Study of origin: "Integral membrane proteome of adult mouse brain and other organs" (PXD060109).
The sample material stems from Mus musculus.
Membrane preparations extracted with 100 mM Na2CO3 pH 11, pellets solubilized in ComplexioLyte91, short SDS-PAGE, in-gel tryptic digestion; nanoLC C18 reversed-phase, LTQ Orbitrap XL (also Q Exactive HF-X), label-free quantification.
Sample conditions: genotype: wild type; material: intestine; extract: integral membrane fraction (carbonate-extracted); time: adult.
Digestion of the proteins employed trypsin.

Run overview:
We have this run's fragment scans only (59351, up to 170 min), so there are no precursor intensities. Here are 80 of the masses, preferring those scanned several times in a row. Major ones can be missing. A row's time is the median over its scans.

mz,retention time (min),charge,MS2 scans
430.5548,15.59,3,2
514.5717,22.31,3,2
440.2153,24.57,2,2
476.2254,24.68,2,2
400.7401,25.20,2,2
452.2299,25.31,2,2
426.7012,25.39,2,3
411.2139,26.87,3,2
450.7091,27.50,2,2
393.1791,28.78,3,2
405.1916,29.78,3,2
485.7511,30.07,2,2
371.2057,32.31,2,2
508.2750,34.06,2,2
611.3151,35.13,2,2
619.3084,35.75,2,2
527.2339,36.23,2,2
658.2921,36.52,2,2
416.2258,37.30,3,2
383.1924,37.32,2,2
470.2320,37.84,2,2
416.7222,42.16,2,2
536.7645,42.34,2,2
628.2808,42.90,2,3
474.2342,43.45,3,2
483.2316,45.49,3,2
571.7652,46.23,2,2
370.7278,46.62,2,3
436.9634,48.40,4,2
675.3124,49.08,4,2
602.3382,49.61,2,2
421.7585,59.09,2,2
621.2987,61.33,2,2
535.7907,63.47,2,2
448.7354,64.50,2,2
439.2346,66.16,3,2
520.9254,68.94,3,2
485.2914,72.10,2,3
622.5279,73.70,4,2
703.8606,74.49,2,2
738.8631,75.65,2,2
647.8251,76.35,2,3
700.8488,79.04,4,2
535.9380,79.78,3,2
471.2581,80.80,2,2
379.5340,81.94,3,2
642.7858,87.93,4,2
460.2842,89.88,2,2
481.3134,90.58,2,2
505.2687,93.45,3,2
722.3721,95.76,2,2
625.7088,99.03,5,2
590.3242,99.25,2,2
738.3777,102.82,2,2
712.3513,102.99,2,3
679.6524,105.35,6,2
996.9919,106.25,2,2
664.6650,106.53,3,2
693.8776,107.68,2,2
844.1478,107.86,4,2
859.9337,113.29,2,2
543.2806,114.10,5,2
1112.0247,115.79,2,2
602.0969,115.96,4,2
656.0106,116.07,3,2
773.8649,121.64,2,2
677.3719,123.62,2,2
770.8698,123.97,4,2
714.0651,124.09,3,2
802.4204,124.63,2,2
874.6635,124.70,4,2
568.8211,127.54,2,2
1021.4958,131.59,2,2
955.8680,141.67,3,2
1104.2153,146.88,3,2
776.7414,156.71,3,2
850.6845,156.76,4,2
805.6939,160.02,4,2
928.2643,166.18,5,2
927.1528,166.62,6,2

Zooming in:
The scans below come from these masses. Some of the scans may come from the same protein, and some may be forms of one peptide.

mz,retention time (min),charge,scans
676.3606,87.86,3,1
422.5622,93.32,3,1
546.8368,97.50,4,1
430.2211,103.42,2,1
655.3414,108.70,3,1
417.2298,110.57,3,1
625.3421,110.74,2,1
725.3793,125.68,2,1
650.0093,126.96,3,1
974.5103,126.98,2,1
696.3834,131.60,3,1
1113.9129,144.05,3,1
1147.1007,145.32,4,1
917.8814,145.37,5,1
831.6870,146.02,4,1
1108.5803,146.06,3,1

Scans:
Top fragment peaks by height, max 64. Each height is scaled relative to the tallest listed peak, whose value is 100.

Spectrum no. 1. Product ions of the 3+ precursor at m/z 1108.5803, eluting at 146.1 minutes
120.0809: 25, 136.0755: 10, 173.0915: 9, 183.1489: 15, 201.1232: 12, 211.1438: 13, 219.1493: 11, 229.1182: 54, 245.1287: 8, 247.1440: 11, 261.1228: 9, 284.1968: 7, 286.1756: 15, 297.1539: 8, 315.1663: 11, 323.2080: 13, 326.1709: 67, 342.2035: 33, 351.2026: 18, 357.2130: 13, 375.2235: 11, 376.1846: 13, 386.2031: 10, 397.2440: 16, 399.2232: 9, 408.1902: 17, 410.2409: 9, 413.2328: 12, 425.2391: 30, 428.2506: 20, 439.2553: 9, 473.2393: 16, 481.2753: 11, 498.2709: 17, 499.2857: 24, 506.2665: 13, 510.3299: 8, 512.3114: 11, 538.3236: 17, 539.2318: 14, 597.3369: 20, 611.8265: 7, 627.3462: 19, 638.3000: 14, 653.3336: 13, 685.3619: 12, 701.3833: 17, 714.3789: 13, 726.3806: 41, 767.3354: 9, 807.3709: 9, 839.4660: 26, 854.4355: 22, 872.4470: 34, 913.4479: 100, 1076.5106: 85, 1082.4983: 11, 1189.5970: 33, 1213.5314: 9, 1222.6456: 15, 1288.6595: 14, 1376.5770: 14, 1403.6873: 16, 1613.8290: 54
Fragment ions: y3 +VEK = 375.2235, y4 +M = 506.2665, y5 +F = 653.3336, y7 +PY = 913.4479, y8 +Y = 1076.5106, y9 +L = 1189.5970, y10 +V = 1288.6595, y11 +D = 1403.6873, y13 +PL = 1613.8290, b2 +TA = 173.0915, b3 +I = 286.1756, b4 +A = 357.2130, b5 +A = 428.2506, b6 +A = 499.2857, b7 +Q = 627.3462, b8 +S = 714.3789, b10 +GT = 872.4470, b14 = 1222.6456, b5-H2O = 410.2409, b6-H2O = 481.2753, b10-H2O = 854.4355, internal LP-CO = 183.1489, internal VE-CO = 201.1232, internal LP = 211.1438, internal VF-CO = 219.1493, internal VE = 229.1182, internal VF = 247.1440, internal YP = 261.1228, internal PLD = 326.1709, internal VEL = 342.2035, internal PGPV = 351.2026, internal FVE = 376.1846, internal PYF = 408.1902, internal PLDV = 425.2391, internal VELP = 439.2553, internal PGPVF = 498.2709, internal PLDVL = 538.3236, internal PYFM = 539.2318, internal PGPVFV = 597.3369, internal PYFMV = 638.3000, internal PLDVLY = 701.3833, immonium F = 120.0809, immonium Y = 136.0755
Leading candidate: TAIAAAQSGTPGPVFVELPLDVLYPYFMVEK
Probability: 99%
From: 2-hydroxyacyl-CoA lyase 2 (Ilvbl, Q8BU33)

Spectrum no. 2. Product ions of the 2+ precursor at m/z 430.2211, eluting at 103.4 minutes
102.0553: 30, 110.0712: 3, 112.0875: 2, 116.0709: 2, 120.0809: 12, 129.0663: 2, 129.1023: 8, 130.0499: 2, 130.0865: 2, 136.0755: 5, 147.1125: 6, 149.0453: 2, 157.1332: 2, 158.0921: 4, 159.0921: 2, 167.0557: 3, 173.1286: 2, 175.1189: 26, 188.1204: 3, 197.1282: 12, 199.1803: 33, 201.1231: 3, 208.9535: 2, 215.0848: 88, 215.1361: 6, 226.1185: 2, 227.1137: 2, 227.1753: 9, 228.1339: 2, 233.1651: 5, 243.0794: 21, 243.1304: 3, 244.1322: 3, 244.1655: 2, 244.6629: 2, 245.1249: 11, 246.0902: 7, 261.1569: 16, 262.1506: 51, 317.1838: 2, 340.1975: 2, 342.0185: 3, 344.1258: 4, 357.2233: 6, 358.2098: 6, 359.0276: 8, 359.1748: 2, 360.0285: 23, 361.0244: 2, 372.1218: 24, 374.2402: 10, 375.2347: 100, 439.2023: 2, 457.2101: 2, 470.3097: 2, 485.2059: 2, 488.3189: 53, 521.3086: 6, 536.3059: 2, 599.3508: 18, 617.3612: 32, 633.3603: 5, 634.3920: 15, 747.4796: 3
Fragment ions: y1 +R = 175.1189, y2 +S = 262.1506, y3 +L = 375.2347, y4 +I = 488.3189, y4²⁺ = 244.6629, y5 +E = 617.3612, b2 +C[Pyro-carbamidomethyl]V = 243.0794, b3 +E = 372.1218, b4 +I = 485.2059, y1-NH3 = 158.0921, y2-NH3 = 245.1249, y3-H2O = 357.2233, y3-NH3 = 358.2098, y4-H2O = 470.3097, y5-H2O = 599.3508, a2 = 215.0848, a3 = 344.1258, a4 = 457.2101, internal LS-CO = 173.1286, internal IL-CO = 199.1803, internal LS = 201.1231, internal IL = 227.1753, immonium E = 102.0553, immonium R-NH3 = 112.0875
Leading candidate: C[Pyro-carbamidomethyl]VEILSR
Probability: 75%
Lower-ranked matches: another sequence or form [25%]
From: 2-hydroxyacyl-CoA lyase 2 (Ilvbl, Q8BU33), if the peptide is right

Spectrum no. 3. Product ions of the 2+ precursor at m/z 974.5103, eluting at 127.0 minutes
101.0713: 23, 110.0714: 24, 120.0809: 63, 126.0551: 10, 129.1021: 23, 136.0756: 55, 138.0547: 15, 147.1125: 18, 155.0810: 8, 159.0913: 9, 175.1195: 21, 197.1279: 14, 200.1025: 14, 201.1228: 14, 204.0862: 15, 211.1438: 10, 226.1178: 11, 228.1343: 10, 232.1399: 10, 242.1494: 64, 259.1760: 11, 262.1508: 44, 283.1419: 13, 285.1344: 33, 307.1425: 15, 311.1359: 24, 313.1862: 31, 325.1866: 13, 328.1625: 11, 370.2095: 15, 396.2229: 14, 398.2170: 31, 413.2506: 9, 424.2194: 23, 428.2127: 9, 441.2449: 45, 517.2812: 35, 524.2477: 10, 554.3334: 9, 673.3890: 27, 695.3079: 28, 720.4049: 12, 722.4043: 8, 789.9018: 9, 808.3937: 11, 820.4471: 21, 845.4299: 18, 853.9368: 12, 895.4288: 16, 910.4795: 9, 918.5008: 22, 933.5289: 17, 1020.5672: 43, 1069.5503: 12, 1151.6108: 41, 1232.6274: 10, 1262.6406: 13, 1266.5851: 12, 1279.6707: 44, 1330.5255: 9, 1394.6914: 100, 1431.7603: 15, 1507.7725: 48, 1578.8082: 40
Fragment ions: y1 +K = 147.1125, y2 +C[Carbamidomethyl] = 307.1425, y4 +PL = 517.2812, y5 +R = 673.3890, y6 +F = 820.4471, y7 +L = 933.5289, y8 +S = 1020.5672, y9 +M = 1151.6108, y10 +Q = 1279.6707, y11 +D = 1394.6914, y12 +I = 1507.7725, y13 +A = 1578.8082, y13²⁺ = 789.9018, y14²⁺ +Q = 853.9368, y15²⁺ +L = 910.4795, b3 +GAL = 242.1494, b4 +Q = 370.2095, b5 +A = 441.2449, b6 +I = 554.3334, y1-H2O = 129.1021, y10-NH3 = 1262.6406, y14-NH3²⁺ = 845.4299, b5-NH3 = 424.2194, a2 = 101.0713, a5 = 413.2506, internal QA = 200.1025, internal SL = 201.1228, internal PL = 211.1438, internal ALQ = 313.1862, internal QAID = 428.2127, immonium F = 120.0809
Leading candidate: GALQAIDQMSLFRPLC[Carbamidomethyl]K
Probability: 99%
From: 2-hydroxyacyl-CoA lyase 2 (Ilvbl, Q8BU33)

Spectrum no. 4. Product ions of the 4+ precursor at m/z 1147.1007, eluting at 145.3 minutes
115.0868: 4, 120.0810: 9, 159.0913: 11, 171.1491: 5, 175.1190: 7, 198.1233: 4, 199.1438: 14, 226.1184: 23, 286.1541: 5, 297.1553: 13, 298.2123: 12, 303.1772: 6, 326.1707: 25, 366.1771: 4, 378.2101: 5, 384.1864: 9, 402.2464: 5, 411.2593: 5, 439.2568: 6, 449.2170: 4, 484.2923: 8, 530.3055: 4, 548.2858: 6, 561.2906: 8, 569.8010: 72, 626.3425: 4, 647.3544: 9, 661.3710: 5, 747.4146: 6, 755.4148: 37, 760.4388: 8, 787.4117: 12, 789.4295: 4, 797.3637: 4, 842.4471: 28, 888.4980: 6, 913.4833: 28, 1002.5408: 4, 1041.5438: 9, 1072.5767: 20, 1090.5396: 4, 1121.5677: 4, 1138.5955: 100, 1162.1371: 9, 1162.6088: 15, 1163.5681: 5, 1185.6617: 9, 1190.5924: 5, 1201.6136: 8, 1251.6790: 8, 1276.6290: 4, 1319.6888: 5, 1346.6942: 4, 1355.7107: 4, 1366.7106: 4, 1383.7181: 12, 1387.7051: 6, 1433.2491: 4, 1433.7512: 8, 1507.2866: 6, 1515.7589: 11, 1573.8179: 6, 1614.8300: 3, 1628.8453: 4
Fragment ions: y1 +R = 175.1190, y2 +Q = 303.1772, y3 +V = 402.2464, y4 +Q = 530.3055, y6 +PQ = 755.4148, y6²⁺ = 378.2101, y7 +S = 842.4471, y8 +A = 913.4833, y9 +Q = 1041.5438, y10 +P = 1138.5955, y10²⁺ = 569.8010, y11 +I = 1251.6790, y11²⁺ = 626.3425, y12 +D = 1366.7106, y21²⁺ = 1162.1371, y23²⁺ +WE = 1319.6888, y25²⁺ +GA = 1383.7181, y26²⁺ +V = 1433.2491, b2 +VV = 199.1438, b3 +V = 298.2123, b4 +W = 484.2923, b5 +Y = 647.3544, b6 +L = 760.4388, b7 +Q = 888.4980, b8 +N = 1002.5408, b11 +C[Carbamidomethyl]LA = 1346.6942, b13 +NL = 1573.8179, y2-NH3 = 286.1541, y10-NH3 = 1121.5677, y10-NH3²⁺ = 561.2906, a2 = 171.1491, internal PQ-CO = 198.1233, internal PQ = 226.1184, internal PQA = 297.1553, internal PLD = 326.1707, internal PQAS = 384.1864, internal LPLD = 439.2568, internal VWY = 449.2170, internal VVWY = 548.2858, immonium F = 120.0810, immonium W = 159.0913, y26²⁺ iso1 = 1433.7512
Leading candidate: VVVWYLQNC[Carbamidomethyl]LANLFVGAWEPRPEGPLPLDIPQASPQQVQR
Probability: 99%
From: 2-hydroxyacyl-CoA lyase 2 (Ilvbl, Q8BU33)

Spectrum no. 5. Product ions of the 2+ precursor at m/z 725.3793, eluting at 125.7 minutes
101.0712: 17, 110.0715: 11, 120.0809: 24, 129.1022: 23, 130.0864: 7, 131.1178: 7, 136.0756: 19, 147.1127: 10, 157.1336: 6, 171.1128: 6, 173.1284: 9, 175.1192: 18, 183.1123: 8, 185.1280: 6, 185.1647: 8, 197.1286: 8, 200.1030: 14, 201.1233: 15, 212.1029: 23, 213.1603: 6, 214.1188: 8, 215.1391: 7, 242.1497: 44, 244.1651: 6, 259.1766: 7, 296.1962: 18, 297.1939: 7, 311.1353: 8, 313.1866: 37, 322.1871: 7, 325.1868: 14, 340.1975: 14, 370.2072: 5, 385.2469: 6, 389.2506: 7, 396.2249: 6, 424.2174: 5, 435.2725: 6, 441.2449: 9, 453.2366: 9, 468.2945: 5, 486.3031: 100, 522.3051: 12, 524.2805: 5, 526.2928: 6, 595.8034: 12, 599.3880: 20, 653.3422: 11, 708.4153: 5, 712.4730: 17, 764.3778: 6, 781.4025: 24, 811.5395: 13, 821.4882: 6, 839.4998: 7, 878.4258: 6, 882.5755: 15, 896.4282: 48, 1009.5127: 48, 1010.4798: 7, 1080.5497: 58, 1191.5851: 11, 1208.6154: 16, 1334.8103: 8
Compared with scan 3, the neutral mass is about 498.26 Da lighter. Shared peaks include that scan's b3, b4 and b5. Shifted by that mass: that scan's y6 to 322.1871 (y2 here), y7 to 435.2725 (y3 here), y8 to 522.3051 (y4 here), y9 to 653.3422 (y5 here), y10 to 781.4025 (y6 here).
Fragment ions: y1 +R = 175.1192, y2 +F = 322.1871, y3 +L = 435.2725, y4 +S = 522.3051, y5 +M = 653.3422, y6 +Q = 781.4025, y7 +D = 896.4282, y8 +I = 1009.5127, y9 +A = 1080.5497, y10 +Q = 1208.6154, b3 +GAL = 242.1497, b4 +Q = 370.2072, b5 +A = 441.2449, y6-NH3 = 764.3778, y7-H2O = 878.4258, y10-NH3 = 1191.5851, y10-H2O²⁺ = 595.8034, b5-NH3 = 424.2174, a2 = 101.0712, internal AL-CO = 157.1336, internal SL-CO = 173.1284, internal SL-H2O = 183.1123, internal AL = 185.1280, internal QA = 200.1030, internal SL = 201.1233, internal ALQ = 313.1866, immonium F = 120.0809
Leading candidate: GALQAIDQMSLFR
Probability: 99%
From: 2-hydroxyacyl-CoA lyase 2 (Ilvbl, Q8BU33)

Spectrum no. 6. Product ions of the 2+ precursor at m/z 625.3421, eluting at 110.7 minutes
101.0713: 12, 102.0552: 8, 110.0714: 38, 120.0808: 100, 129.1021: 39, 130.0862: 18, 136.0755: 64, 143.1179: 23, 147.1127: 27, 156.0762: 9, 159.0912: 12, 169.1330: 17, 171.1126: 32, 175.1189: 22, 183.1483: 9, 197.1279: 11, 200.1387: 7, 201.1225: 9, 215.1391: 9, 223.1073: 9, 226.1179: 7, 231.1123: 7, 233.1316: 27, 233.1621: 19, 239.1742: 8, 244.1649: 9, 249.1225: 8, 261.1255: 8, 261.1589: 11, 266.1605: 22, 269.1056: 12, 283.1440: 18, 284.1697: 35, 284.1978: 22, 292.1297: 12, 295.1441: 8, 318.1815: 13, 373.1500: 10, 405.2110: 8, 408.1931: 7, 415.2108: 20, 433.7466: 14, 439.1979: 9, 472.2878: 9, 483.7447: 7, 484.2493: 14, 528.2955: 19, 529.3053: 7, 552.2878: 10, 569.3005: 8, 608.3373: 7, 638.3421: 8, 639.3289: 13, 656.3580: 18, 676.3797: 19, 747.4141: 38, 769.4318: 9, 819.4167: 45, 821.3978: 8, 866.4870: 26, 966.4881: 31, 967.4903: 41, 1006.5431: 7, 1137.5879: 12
Fragment ions: y1 +K = 147.1127, y2 +H = 284.1697, y3 +M = 415.2108, y4 +L = 528.2955, y5 +Q = 656.3580, y6 +Y = 819.4167, y7 +F = 966.4881, y7²⁺ = 483.7447, b2 +LG = 171.1126, b3 +L = 284.1978, b9²⁺ = 552.2878, y1-H2O = 129.1021, y1-NH3 = 130.0862, y2-H2O = 266.1605, y5-NH3 = 639.3289, a2 = 143.1179, internal LF-CO = 233.1621, internal LF = 261.1589, internal MH = 269.1056, internal YQ = 292.1297, internal GLF = 318.1815, internal YQL = 405.2110, internal FYQ = 439.1979, immonium Q = 101.0713, immonium H = 110.0714, immonium F = 120.0808, immonium Y = 136.0755
Leading candidate: LGLFYQLMHK
Probability: 99%
From: 2-hydroxyacyl-CoA lyase 2 (Ilvbl, Q8BU33)

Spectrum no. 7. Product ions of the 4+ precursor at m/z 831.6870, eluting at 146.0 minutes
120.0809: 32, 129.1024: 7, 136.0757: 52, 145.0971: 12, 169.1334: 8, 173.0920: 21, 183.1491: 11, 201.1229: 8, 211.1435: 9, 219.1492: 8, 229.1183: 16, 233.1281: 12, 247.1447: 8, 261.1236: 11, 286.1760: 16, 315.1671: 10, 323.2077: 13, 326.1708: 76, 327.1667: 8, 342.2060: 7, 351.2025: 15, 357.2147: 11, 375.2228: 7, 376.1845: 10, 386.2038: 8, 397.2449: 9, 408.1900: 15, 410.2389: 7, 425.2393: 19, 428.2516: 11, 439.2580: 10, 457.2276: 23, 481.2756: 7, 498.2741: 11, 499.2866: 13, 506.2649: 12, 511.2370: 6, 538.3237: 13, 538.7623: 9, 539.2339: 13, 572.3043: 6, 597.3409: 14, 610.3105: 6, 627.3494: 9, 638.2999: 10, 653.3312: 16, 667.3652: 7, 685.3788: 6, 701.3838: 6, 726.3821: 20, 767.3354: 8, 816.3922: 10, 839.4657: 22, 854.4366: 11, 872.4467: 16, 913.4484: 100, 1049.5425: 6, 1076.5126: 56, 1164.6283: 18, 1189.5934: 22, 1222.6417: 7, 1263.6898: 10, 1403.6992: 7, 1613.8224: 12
The same neutral mass as scan 1, at another charge and at about the same time. Recurring here: that scan's y3, y4, y5, y7, y8, y9, y11 and y13.
Fragment ions: y3 +VEK = 375.2228, y4 +M = 506.2649, y5 +F = 653.3312, y5²⁺ = 327.1667, y6 +Y = 816.3922, y7 +P = 913.4484, y7²⁺ = 457.2276, y8 +Y = 1076.5126, y8²⁺ = 538.7623, y9 +L = 1189.5934, y11 +DV = 1403.6992, y13 +PL = 1613.8224, b2 +TA = 173.0920, b3 +I = 286.1760, b4 +A = 357.2147, b5 +A = 428.2516, b6 +A = 499.2866, b7 +Q = 627.3494, b10 +SGT = 872.4467, b14 = 1222.6417, y1-H2O = 129.1024, b5-H2O = 410.2389, b6-H2O = 481.2756, b10-H2O = 854.4366, a2 = 145.0971, internal LP-CO = 183.1491, internal VE-CO = 201.1229, internal LP = 211.1435, internal VF-CO = 219.1492, internal VE = 229.1183, internal YP-CO = 233.1281, internal VF = 247.1447, internal YP = 261.1236, internal PLD = 326.1708, internal PGPV = 351.2025, internal FVE = 376.1845, internal PYF = 408.1900, internal PLDV = 425.2393, internal VELP = 439.2580, internal PGPVF = 498.2741, internal PLDVL = 538.3237, internal PYFM = 539.2339, internal PVFVE = 572.3043, internal PGPVFV = 597.3409, internal PYFMV = 638.2999, internal PLDVLY = 701.3838, immonium F = 120.0809, immonium Y = 136.0757
Leading candidate: TAIAAAQSGTPGPVFVELPLDVLYPYFMVEK
Probability: 99%
From: 2-hydroxyacyl-CoA lyase 2 (Ilvbl, Q8BU33)

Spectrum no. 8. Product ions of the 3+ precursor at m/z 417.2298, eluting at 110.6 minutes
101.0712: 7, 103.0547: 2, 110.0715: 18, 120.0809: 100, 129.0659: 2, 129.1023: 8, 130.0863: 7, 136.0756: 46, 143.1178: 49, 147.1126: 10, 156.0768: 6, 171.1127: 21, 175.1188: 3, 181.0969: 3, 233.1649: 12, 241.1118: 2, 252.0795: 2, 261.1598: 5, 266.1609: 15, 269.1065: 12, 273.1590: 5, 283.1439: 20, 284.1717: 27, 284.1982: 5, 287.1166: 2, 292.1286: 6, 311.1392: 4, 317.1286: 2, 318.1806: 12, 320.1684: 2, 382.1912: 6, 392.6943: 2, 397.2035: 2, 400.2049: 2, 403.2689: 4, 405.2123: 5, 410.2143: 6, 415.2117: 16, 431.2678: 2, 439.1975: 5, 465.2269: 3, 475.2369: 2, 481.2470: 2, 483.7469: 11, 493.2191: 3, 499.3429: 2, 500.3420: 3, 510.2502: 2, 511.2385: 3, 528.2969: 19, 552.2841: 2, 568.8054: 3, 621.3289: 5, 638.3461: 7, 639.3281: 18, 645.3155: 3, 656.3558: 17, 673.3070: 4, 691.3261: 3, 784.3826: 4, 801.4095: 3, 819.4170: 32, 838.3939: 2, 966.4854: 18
Same neutral mass as scan 6, in a different charge state and at about the same time. Recurring here: scan 6's y1, y2, y3, y4, y5, y6, y7 and y7²⁺.
Fragment ions: y1 +K = 147.1126, y2 +H = 284.1717, y3 +M = 415.2117, y4 +L = 528.2969, y5 +Q = 656.3558, y6 +Y = 819.4170, y6²⁺ = 410.2143, y7 +F = 966.4854, y7²⁺ = 483.7469, y9²⁺ +GL = 568.8054, b2 +LG = 171.1127, b3 +L = 284.1982, b4 +F = 431.2678, b9²⁺ = 552.2841, y1-H2O = 129.1023, y1-NH3 = 130.0863, y2-H2O = 266.1609, y3-H2O = 397.2035, y5-NH3 = 639.3281, y5-NH3²⁺ = 320.1684, y7-NH3²⁺ = 475.2369, a2 = 143.1178, a4 = 403.2689, internal LF-CO = 233.1649, internal MH-CO = 241.1118, internal LF = 261.1598, internal MH = 269.1065, internal FY-CO = 283.1439, internal YQ = 292.1286, internal FY = 311.1392, internal GLF = 318.1806, internal LMH = 382.1912, internal YQL = 405.2123, internal FYQ = 439.1975, internal GLFY = 481.2470, internal QLMH = 510.2502, immonium Q = 101.0712, immonium H = 110.0715, immonium F = 120.0809, immonium Y = 136.0756
Leading candidate: LGLFYQLMHK
Probability: 99%
From: 2-hydroxyacyl-CoA lyase 2 (Ilvbl, Q8BU33)

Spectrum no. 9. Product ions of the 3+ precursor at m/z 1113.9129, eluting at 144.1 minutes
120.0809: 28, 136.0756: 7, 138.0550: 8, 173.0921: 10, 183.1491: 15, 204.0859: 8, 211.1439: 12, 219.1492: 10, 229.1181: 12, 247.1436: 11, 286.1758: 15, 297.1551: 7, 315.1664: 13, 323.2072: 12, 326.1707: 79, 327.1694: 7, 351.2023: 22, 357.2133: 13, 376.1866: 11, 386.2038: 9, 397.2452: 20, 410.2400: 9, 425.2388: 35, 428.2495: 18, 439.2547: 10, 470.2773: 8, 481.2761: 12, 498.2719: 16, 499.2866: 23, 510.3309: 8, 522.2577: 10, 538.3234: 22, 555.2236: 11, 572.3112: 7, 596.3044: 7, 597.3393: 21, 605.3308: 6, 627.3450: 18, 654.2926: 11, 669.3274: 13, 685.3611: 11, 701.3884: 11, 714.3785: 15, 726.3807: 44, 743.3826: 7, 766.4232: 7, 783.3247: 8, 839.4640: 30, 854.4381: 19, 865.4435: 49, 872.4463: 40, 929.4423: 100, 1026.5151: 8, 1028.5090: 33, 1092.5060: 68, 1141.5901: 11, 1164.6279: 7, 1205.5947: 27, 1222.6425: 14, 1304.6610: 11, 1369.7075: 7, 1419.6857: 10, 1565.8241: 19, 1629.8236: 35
Compared with scan 1, the neutral mass is about 16.00 Da heavier. Recurring here: that scan's b3, b4, b5, b6, b7, b8, b10 and b14. Moved by the same mass: scan 1's y4 to 522.2577, y5 to 669.3274, y7 to 929.4423, y8 to 1092.5060, y9 to 1205.5947.
Fragment ions: y4 = 522.2577, y5 +F = 669.3274, y7 +PY = 929.4423, y8 +Y = 1092.5060, y9 +L = 1205.5947, y10 +V = 1304.6610, y11 +D = 1419.6857, y13 +PL = 1629.8236, b2 +TA = 173.0921, b3 +I = 286.1758, b4 +A = 357.2133, b5 +A = 428.2495, b6 +A = 499.2866, b7 +Q = 627.3450, b8 +S = 714.3785, b10 +GT = 872.4463, b12 +PG = 1026.5151, b14 +PV = 1222.6425, b15 +F = 1369.7075, y5-CH4SO = 605.3308, y7-CH4SO = 865.4435, y8-CH4SO = 1028.5090, y9-CH4SO = 1141.5901, y13-CH4SO = 1565.8241, b5-H2O = 410.2400, b6-H2O = 481.2761, b10-H2O = 854.4381, internal LP-CO = 183.1491, internal LP = 211.1439, internal VF-CO = 219.1492, internal VE = 229.1181, internal VF = 247.1436, internal PLD = 326.1707, internal PGPV = 351.2023, internal FVE = 376.1866, internal PLDV = 425.2388, internal VELP = 439.2547, internal PGPVF = 498.2719, internal PLDVL = 538.3234, internal PYFM[Oxidation] = 555.2236, internal PVFVE = 572.3112, internal PGPVFV = 597.3393, internal PYFM[Oxidation]V = 654.2926, internal PLDVLY = 701.3884, immonium F = 120.0809, immonium Y = 136.0756
Leading candidate: TAIAAAQSGTPGPVFVELPLDVLYPYFM[Oxidation]VEK
Probability: 99%
From: 2-hydroxyacyl-CoA lyase 2 (Ilvbl, Q8BU33)

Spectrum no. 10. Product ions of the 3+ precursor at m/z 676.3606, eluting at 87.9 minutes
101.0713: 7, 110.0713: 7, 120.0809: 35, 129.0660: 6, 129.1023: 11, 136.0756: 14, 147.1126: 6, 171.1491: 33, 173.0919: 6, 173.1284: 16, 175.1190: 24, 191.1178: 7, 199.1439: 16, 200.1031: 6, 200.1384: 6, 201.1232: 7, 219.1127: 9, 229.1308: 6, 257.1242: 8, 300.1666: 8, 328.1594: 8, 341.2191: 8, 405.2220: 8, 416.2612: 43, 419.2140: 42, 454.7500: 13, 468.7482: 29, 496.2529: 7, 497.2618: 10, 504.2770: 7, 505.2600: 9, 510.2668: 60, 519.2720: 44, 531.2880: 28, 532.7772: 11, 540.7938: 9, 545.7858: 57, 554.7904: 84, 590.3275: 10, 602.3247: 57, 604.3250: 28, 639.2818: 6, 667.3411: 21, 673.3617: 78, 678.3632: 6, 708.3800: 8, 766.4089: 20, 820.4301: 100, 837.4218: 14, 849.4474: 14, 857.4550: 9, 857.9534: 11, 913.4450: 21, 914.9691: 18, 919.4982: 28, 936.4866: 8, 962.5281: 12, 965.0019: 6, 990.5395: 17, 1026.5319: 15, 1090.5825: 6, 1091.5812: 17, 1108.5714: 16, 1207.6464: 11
Fragment ions: y1 +R = 175.1190, y4 +AVA = 416.2612, y5 +D = 531.2880, y6 +A = 602.3247, y7 +A = 673.3617, y8 +F = 820.4301, y9 +V = 919.4982, y10 +A = 990.5395, y11 +T = 1091.5812, y16²⁺ = 857.4550, y17²⁺ +D = 914.9691, b2 +VV = 199.1439, b6 = 708.3800, b7 +E = 837.4218, b7²⁺ = 419.2140, b8 +V = 936.4866, b8²⁺ = 468.7482, b9²⁺ +T = 519.2720, b10 +A = 1108.5714, b10²⁺ = 554.7904, b11 +V = 1207.6464, b11²⁺ = 604.3250, y2-NH3 = 229.1308, b9-H2O²⁺ = 510.2668, b10-H2O²⁺ = 545.7858, a2 = 171.1491, internal TA = 173.0919, internal VT-CO = 173.1284, internal FA-CO = 191.1178, internal VT = 201.1232, internal FA = 219.1127, immonium H = 110.0713, immonium F = 120.0809, y16²⁺ iso1 = 857.9534
Leading candidate: VVDTRHEVTAVFAADAVAR
Probability: 99%
From: 2-hydroxyacyl-CoA lyase 2 (Ilvbl, Q8BU33)
Probably mixed in: GAAGALM[Oxidation]VYDITR (2+), giving b2 = 129.0660, b3 = 200.1031, b4 = 257.1242, b5 = 328.1594, y4 = 504.2770, y5 = 667.3411, y6 = 766.4089, y7 = 913.4450, y8 = 1026.5319

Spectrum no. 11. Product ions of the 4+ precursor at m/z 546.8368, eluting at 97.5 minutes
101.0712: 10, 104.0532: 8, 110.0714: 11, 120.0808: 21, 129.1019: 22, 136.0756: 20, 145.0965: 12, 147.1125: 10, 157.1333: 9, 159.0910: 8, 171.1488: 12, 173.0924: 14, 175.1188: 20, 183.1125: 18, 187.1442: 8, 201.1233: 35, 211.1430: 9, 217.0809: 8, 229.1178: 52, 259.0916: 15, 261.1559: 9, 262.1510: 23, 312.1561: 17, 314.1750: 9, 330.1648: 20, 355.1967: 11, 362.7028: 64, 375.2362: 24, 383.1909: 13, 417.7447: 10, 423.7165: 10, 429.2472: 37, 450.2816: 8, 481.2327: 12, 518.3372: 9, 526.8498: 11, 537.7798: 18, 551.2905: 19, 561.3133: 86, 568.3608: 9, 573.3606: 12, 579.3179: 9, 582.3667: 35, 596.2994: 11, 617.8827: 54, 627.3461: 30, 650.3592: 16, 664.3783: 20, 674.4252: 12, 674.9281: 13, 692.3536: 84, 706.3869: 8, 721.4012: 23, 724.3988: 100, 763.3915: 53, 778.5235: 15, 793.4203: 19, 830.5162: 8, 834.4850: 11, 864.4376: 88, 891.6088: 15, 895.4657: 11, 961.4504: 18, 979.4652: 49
Fragment ions: y1 +K = 147.1125, y2 +N = 261.1559, y4 +PA = 429.2472, y6 +PT = 627.3461, y6²⁺ = 314.1750, y7 +P = 724.3988, y7²⁺ = 362.7028, b7 = 778.5235, b8 +L = 891.6088, b10²⁺ +GS = 518.3372, b11²⁺ +Q = 582.3667, b12²⁺ +A = 617.8827, b13²⁺ +L = 674.4252, y1-H2O = 129.1019, y7-H2O = 706.3869, b2-NH3 = 183.1125, b11-H2O²⁺ = 573.3606, immonium Q = 101.0712, b13²⁺ iso1 = 674.9281
Leading candidate: AKRPLLVLGSQALLPPTPANK
Probability: 99%
From: 2-hydroxyacyl-CoA lyase 2 (Ilvbl, Q8BU33)
Probably mixed in: LDTAMWLSR (2+), giving y1 = 175.1188, b2 = 229.1178, y2 = 262.1510, b3 = 330.1648, y3 = 375.2362, y4 = 561.3133, y5 = 692.3536, y6 = 763.3915, y7 = 864.4376, y8 = 979.4652

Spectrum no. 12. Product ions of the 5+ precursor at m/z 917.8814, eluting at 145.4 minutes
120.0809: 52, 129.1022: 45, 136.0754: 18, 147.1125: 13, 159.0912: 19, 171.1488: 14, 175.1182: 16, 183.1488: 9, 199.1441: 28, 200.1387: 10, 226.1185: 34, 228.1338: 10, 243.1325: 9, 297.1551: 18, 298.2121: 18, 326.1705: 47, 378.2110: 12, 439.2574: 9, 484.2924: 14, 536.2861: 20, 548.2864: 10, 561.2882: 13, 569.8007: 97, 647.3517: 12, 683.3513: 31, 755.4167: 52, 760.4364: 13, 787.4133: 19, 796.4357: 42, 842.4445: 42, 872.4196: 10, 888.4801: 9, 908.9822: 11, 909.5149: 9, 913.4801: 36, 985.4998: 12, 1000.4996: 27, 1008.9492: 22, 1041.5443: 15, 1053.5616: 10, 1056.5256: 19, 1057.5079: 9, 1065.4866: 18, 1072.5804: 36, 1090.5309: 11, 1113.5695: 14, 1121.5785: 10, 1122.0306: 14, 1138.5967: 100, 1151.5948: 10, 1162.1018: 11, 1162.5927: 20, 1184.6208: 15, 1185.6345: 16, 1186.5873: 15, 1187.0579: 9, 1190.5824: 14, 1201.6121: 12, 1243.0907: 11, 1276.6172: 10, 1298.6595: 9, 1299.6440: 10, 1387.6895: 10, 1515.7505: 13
The same neutral mass as scan 4, in a different charge state and at about the same time. The peaks in common include that scan's y1, y6, y6²⁺, y7, y8, y9, y10 and y10²⁺.
Fragment ions: y1 +R = 175.1182, y6 = 755.4167, y6²⁺ = 378.2110, y7 +S = 842.4445, y8 +A = 913.4801, y9 +Q = 1041.5443, y10 +P = 1138.5967, y10²⁺ = 569.8007, b2 +VV = 199.1441, b3 +V = 298.2121, b4 +W = 484.2924, b5 +Y = 647.3517, b6 +L = 760.4364, y10-NH3 = 1121.5785, y10-NH3²⁺ = 561.2882, b8-NH3 = 985.4998, b22-NH3²⁺ = 1298.6595, a2 = 171.1488, internal NL-CO = 200.1387, internal PQ = 226.1185, internal NL = 228.1338, internal PQA = 297.1551, internal PLD = 326.1705, internal LPLD = 439.2574, internal VVWY = 548.2864, immonium F = 120.0809, immonium Y = 136.0754, immonium W = 159.0912
Leading candidate: VVVWYLQNC[Carbamidomethyl]LANLFVGAWEPRPEGPLPLDIPQASPQQVQR
Probability: 90%
From: 2-hydroxyacyl-CoA lyase 2 (Ilvbl, Q8BU33)

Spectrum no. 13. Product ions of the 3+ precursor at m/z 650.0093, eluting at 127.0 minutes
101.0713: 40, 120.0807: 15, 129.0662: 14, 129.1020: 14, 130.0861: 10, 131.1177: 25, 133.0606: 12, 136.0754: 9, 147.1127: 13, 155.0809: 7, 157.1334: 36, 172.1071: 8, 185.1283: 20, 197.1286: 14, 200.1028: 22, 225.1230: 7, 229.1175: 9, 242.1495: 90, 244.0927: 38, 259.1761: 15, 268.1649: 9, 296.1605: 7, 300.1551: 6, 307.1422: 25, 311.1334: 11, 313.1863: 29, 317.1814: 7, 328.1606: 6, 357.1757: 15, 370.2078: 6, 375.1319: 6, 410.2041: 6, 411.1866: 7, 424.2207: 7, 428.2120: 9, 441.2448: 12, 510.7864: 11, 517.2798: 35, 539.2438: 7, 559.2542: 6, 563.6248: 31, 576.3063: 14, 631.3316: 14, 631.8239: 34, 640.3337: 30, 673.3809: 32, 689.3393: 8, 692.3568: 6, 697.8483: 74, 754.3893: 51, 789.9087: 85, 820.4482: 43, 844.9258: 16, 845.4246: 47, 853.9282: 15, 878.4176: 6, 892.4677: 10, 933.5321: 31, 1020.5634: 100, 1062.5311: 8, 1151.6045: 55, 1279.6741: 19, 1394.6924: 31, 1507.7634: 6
The same neutral mass as scan 3, at another charge and at about the same time. Recurring here: scan 3's y6, y7, y8, y9, y10, y11, y12 and y13²⁺.
Fragment ions: y1 +K = 147.1127, y2 +C[Carbamidomethyl] = 307.1422, y4 +PL = 517.2798, y5 +R = 673.3809, y6 +F = 820.4482, y7 +L = 933.5321, y8 +S = 1020.5634, y8²⁺ = 510.7864, y9 +M = 1151.6045, y9²⁺ = 576.3063, y10 +Q = 1279.6741, y10²⁺ = 640.3337, y11 +D = 1394.6924, y11²⁺ = 697.8483, y12 +I = 1507.7634, y12²⁺ = 754.3893, y13²⁺ +A = 789.9087, b2 +GA = 129.0662, b3 +L = 242.1495, b4 +Q = 370.2078, b5 +A = 441.2448, y1-H2O = 129.1020, y1-NH3 = 130.0861, y10-H2O²⁺ = 631.3316, y10-NH3²⁺ = 631.8239, y11-NH3²⁺ = 689.3393, y14-H2O²⁺ = 844.9258, y14-NH3²⁺ = 845.4246, b5-NH3 = 424.2207, a2 = 101.0713, internal AL-CO = 157.1334, internal QA-CO = 172.1071, internal AL = 185.1283, internal QA = 200.1028, internal ID = 229.1175, internal DQ = 244.0927, internal AID = 300.1551, internal ALQ = 313.1863, internal IDQ = 357.1757, internal DQM = 375.1319, internal QAID = 428.2120, immonium F = 120.0807
Leading candidate: GALQAIDQMSLFRPLC[Carbamidomethyl]K
Probability: 99%
From: 2-hydroxyacyl-CoA lyase 2 (Ilvbl, Q8BU33)

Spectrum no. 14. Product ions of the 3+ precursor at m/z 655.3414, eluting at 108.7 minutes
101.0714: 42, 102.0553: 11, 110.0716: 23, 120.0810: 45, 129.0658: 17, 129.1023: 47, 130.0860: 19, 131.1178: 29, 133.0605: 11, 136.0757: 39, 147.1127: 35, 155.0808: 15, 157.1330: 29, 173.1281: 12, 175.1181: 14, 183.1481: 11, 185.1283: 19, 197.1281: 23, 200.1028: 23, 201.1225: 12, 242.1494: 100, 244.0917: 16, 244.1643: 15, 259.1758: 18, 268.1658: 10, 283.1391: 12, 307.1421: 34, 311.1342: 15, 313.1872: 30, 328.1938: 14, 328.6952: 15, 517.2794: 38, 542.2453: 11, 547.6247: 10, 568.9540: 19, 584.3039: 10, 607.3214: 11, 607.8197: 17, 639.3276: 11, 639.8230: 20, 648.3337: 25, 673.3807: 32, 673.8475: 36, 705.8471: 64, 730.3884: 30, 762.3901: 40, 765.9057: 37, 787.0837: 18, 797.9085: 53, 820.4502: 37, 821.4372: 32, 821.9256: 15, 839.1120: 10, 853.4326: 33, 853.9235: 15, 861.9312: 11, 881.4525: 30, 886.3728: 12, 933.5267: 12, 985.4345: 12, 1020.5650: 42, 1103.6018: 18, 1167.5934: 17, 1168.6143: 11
Relative to scan 13, this peptide measures about 16.00 Da heavier. Shared peaks include scan 13's b3, y1, y2, y4, y5, y6, y7 and y8. Moved by the same mass, divided by the ion's charge: that scan's y9 to 1167.5934, y9²⁺ to 584.3039, y10²⁺ to 648.3337, y11²⁺ to 705.8471, y12²⁺ to 762.3901.
Fragment ions: y1 +K = 147.1127, y2 +C[Carbamidomethyl] = 307.1421, y4 +PL = 517.2794, y5 +R = 673.3807, y6 +F = 820.4502, y7 +L = 933.5267, y8 +S = 1020.5650, y9 +M[Oxidation] = 1167.5934, y9²⁺ = 584.3039, y10²⁺ +Q = 648.3337, y11²⁺ +D = 705.8471, y12²⁺ +I = 762.3901, y13²⁺ +A = 797.9085, y14²⁺ +Q = 861.9312, b2 +GA = 129.0658, b3 +L = 242.1494, y1-H2O = 129.1023, y1-NH3 = 130.0860, y9-CH4SO = 1103.6018, y10-H2O²⁺ = 639.3276, y10-NH3²⁺ = 639.8230, y11-CH4SO²⁺ = 673.8475, y12-CH4SO²⁺ = 730.3884, y13-CH4SO²⁺ = 765.9057, a2 = 101.0714, internal AL-CO = 157.1330, internal SL-CO = 173.1281, internal AL = 185.1283, internal QA = 200.1028, internal SL = 201.1225, internal DQ = 244.0917, internal ALQ = 313.1872, immonium F = 120.0810
Leading candidate: GALQAIDQM[Oxidation]SLFRPLC[Carbamidomethyl]K
Probability: 99%
From: 2-hydroxyacyl-CoA lyase 2 (Ilvbl, Q8BU33)

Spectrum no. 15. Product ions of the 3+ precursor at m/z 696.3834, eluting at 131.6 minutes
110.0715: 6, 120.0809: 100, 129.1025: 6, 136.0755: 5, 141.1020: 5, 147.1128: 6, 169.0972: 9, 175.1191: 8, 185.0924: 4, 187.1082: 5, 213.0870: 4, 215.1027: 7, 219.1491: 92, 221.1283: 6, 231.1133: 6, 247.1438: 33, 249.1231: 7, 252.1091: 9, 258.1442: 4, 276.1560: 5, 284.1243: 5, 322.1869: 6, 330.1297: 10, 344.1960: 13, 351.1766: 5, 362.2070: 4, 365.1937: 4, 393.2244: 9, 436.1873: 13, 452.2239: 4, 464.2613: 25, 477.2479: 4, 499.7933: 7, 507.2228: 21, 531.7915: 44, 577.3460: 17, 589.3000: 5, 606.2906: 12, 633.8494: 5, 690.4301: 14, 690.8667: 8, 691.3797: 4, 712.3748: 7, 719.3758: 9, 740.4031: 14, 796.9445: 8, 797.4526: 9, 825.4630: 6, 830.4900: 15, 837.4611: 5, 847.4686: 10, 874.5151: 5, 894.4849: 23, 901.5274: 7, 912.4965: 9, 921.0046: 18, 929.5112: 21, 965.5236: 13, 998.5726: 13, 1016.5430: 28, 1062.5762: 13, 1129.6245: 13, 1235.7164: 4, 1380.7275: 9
Fragment ions: y1 +K = 147.1128, y2 +E = 276.1560, y3 +C[Carbamidomethyl] = 436.1873, y4 +A = 507.2228, y5 +V = 606.2906, y6 +L = 719.3758, y8 +PL = 929.5112, y9 +S = 1016.5430, y10 +I = 1129.6245, y11²⁺ +H = 633.8494, y13 +GG = 1380.7275, y13²⁺ = 690.8667, y14²⁺ +V = 740.4031, y15²⁺ +L = 796.9445, y16²⁺ +T = 847.4686, y17²⁺ +F = 921.0046, b2 +FV = 247.1438, y1-H2O = 129.1025, y2-H2O = 258.1442, b4-H2O = 477.2479, a2 = 219.1491, internal SP = 185.0924, internal FT-CO = 221.1283, internal FT-H2O = 231.1133, internal FT = 249.1231, internal GGH = 252.1091, internal FTL-H2O = 344.1960, internal VGGH = 351.1766, internal FTL = 362.2070, internal GGHI = 365.1937, immonium H = 110.0715, immonium F = 120.0809, y15²⁺ iso1 = 797.4526
Leading candidate: FVFTLVGGHISPLLVAC[Carbamidomethyl]EK
Probability: 99%
From: 2-hydroxyacyl-CoA lyase 2 (Ilvbl, Q8BU33)
Probably mixed in: VDDPAGM[Oxidation]LLAAFR (2+), giving y1 = 175.1191, b2 = 215.1027, y2 = 322.1869, b3 = 330.1297, y3 = 393.2244, y4 = 464.2613, y5 = 577.3460, y6 = 690.4301, y7 = 837.4611, y8 = 894.4849, y9 = 965.5236, y10 = 1062.5762

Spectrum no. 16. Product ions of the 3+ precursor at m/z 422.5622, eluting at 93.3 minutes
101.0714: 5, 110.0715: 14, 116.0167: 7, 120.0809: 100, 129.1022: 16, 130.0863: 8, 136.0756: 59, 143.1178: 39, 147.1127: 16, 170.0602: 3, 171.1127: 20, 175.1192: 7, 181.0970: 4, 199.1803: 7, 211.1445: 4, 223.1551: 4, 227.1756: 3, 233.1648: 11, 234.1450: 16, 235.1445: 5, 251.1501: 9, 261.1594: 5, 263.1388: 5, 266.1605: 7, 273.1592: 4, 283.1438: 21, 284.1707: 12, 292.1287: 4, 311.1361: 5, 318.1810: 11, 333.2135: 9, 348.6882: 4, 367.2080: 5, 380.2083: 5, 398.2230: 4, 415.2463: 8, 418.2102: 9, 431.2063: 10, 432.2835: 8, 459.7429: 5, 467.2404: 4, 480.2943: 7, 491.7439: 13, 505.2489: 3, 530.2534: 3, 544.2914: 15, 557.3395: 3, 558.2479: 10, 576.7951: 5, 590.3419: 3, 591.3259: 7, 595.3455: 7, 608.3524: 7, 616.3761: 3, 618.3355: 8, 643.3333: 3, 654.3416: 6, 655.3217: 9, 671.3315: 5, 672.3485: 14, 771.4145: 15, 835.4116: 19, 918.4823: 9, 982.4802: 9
Against scan 6, this peptide measures about 16.00 Da heavier. The peaks in common include scan 6's b2, y1 and y2. Moved by the same mass: that scan's y3 to 431.2063, y4 to 544.2914, y5 to 672.3485, y6 to 835.4116, y7 to 982.4802.
Fragment ions: y1 +K = 147.1127, y2 +H = 284.1707, y3 +M[Oxidation] = 431.2063, y4 +L = 544.2914, y5 +Q = 672.3485, y6 +Y = 835.4116, y6²⁺ = 418.2102, y7 +F = 982.4802, y7²⁺ = 491.7439, y9²⁺ +GL = 576.7951, b2 +LG = 171.1127, y1-H2O = 129.1022, y1-NH3 = 130.0863, y2-H2O = 266.1605, y3-CH4SO = 367.2080, y4-CH4SO = 480.2943, y5-CH4SO = 608.3524, y5-NH3 = 655.3217, y6-CH4SO = 771.4145, y7-CH4SO = 918.4823, y7-CH4SO²⁺ = 459.7429, a2 = 143.1178, internal LF-CO = 233.1648, internal LF = 261.1594, internal FY-CO = 283.1438, internal YQ = 292.1287, internal FY = 311.1361, internal GLF = 318.1810, immonium Q = 101.0714, immonium H = 110.0715, immonium F = 120.0809, immonium Y = 136.0756
Leading candidate: LGLFYQLM[Oxidation]HK
Probability: 99%
From: 2-hydroxyacyl-CoA lyase 2 (Ilvbl, Q8BU33)

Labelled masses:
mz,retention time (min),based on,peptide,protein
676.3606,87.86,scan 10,VVDTRHEVTAVFAADAVAR,Ilvbl
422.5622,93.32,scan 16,LGLFYQLM[Oxidation]HK,Ilvbl
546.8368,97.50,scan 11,AKRPLLVLGSQALLPPTPANK,Ilvbl
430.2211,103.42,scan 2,C[Pyro-carbamidomethyl]VEILSR (uncertain),"Ilvbl, if the peptide is right"
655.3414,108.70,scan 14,GALQAIDQM[Oxidation]SLFRPLC[Carbamidomethyl]K,Ilvbl
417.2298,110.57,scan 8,LGLFYQLMHK,Ilvbl
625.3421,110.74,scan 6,LGLFYQLMHK,Ilvbl
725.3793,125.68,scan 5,GALQAIDQMSLFR,Ilvbl
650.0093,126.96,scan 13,GALQAIDQMSLFRPLC[Carbamidomethyl]K,Ilvbl
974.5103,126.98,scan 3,GALQAIDQMSLFRPLC[Carbamidomethyl]K,Ilvbl
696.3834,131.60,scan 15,FVFTLVGGHISPLLVAC[Carbamidomethyl]EK,Ilvbl
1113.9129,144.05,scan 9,TAIAAAQSGTPGPVFVELPLDVLYPYFM[Oxidation]VEK,Ilvbl
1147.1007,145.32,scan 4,VVVWYLQNC[Carbamidomethyl]LANLFVGAWEPRPEGPLPLDIPQASPQQVQR,Ilvbl
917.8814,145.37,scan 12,VVVWYLQNC[Carbamidomethyl]LANLFVGAWEPRPEGPLPLDIPQASPQQVQR,Ilvbl
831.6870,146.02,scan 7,TAIAAAQSGTPGPVFVELPLDVLYPYFMVEK,Ilvbl
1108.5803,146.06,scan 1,TAIAAAQSGTPGPVFVELPLDVLYPYFMVEK,Ilvbl

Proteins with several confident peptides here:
- Scans 1, 3, 4, 5, 6, 7, 8, 9, 10, 11, 12, 13, 14, 15 and 16: 8 peptides of 2-hydroxyacyl-CoA lyase 2 (Ilvbl, Q8BU33). These scans cover residues 36-45, 69-87, 92-110, 158-174, 191-221, 236-275 and 283-303 of its 632 residues. Scan 2 may belong here too.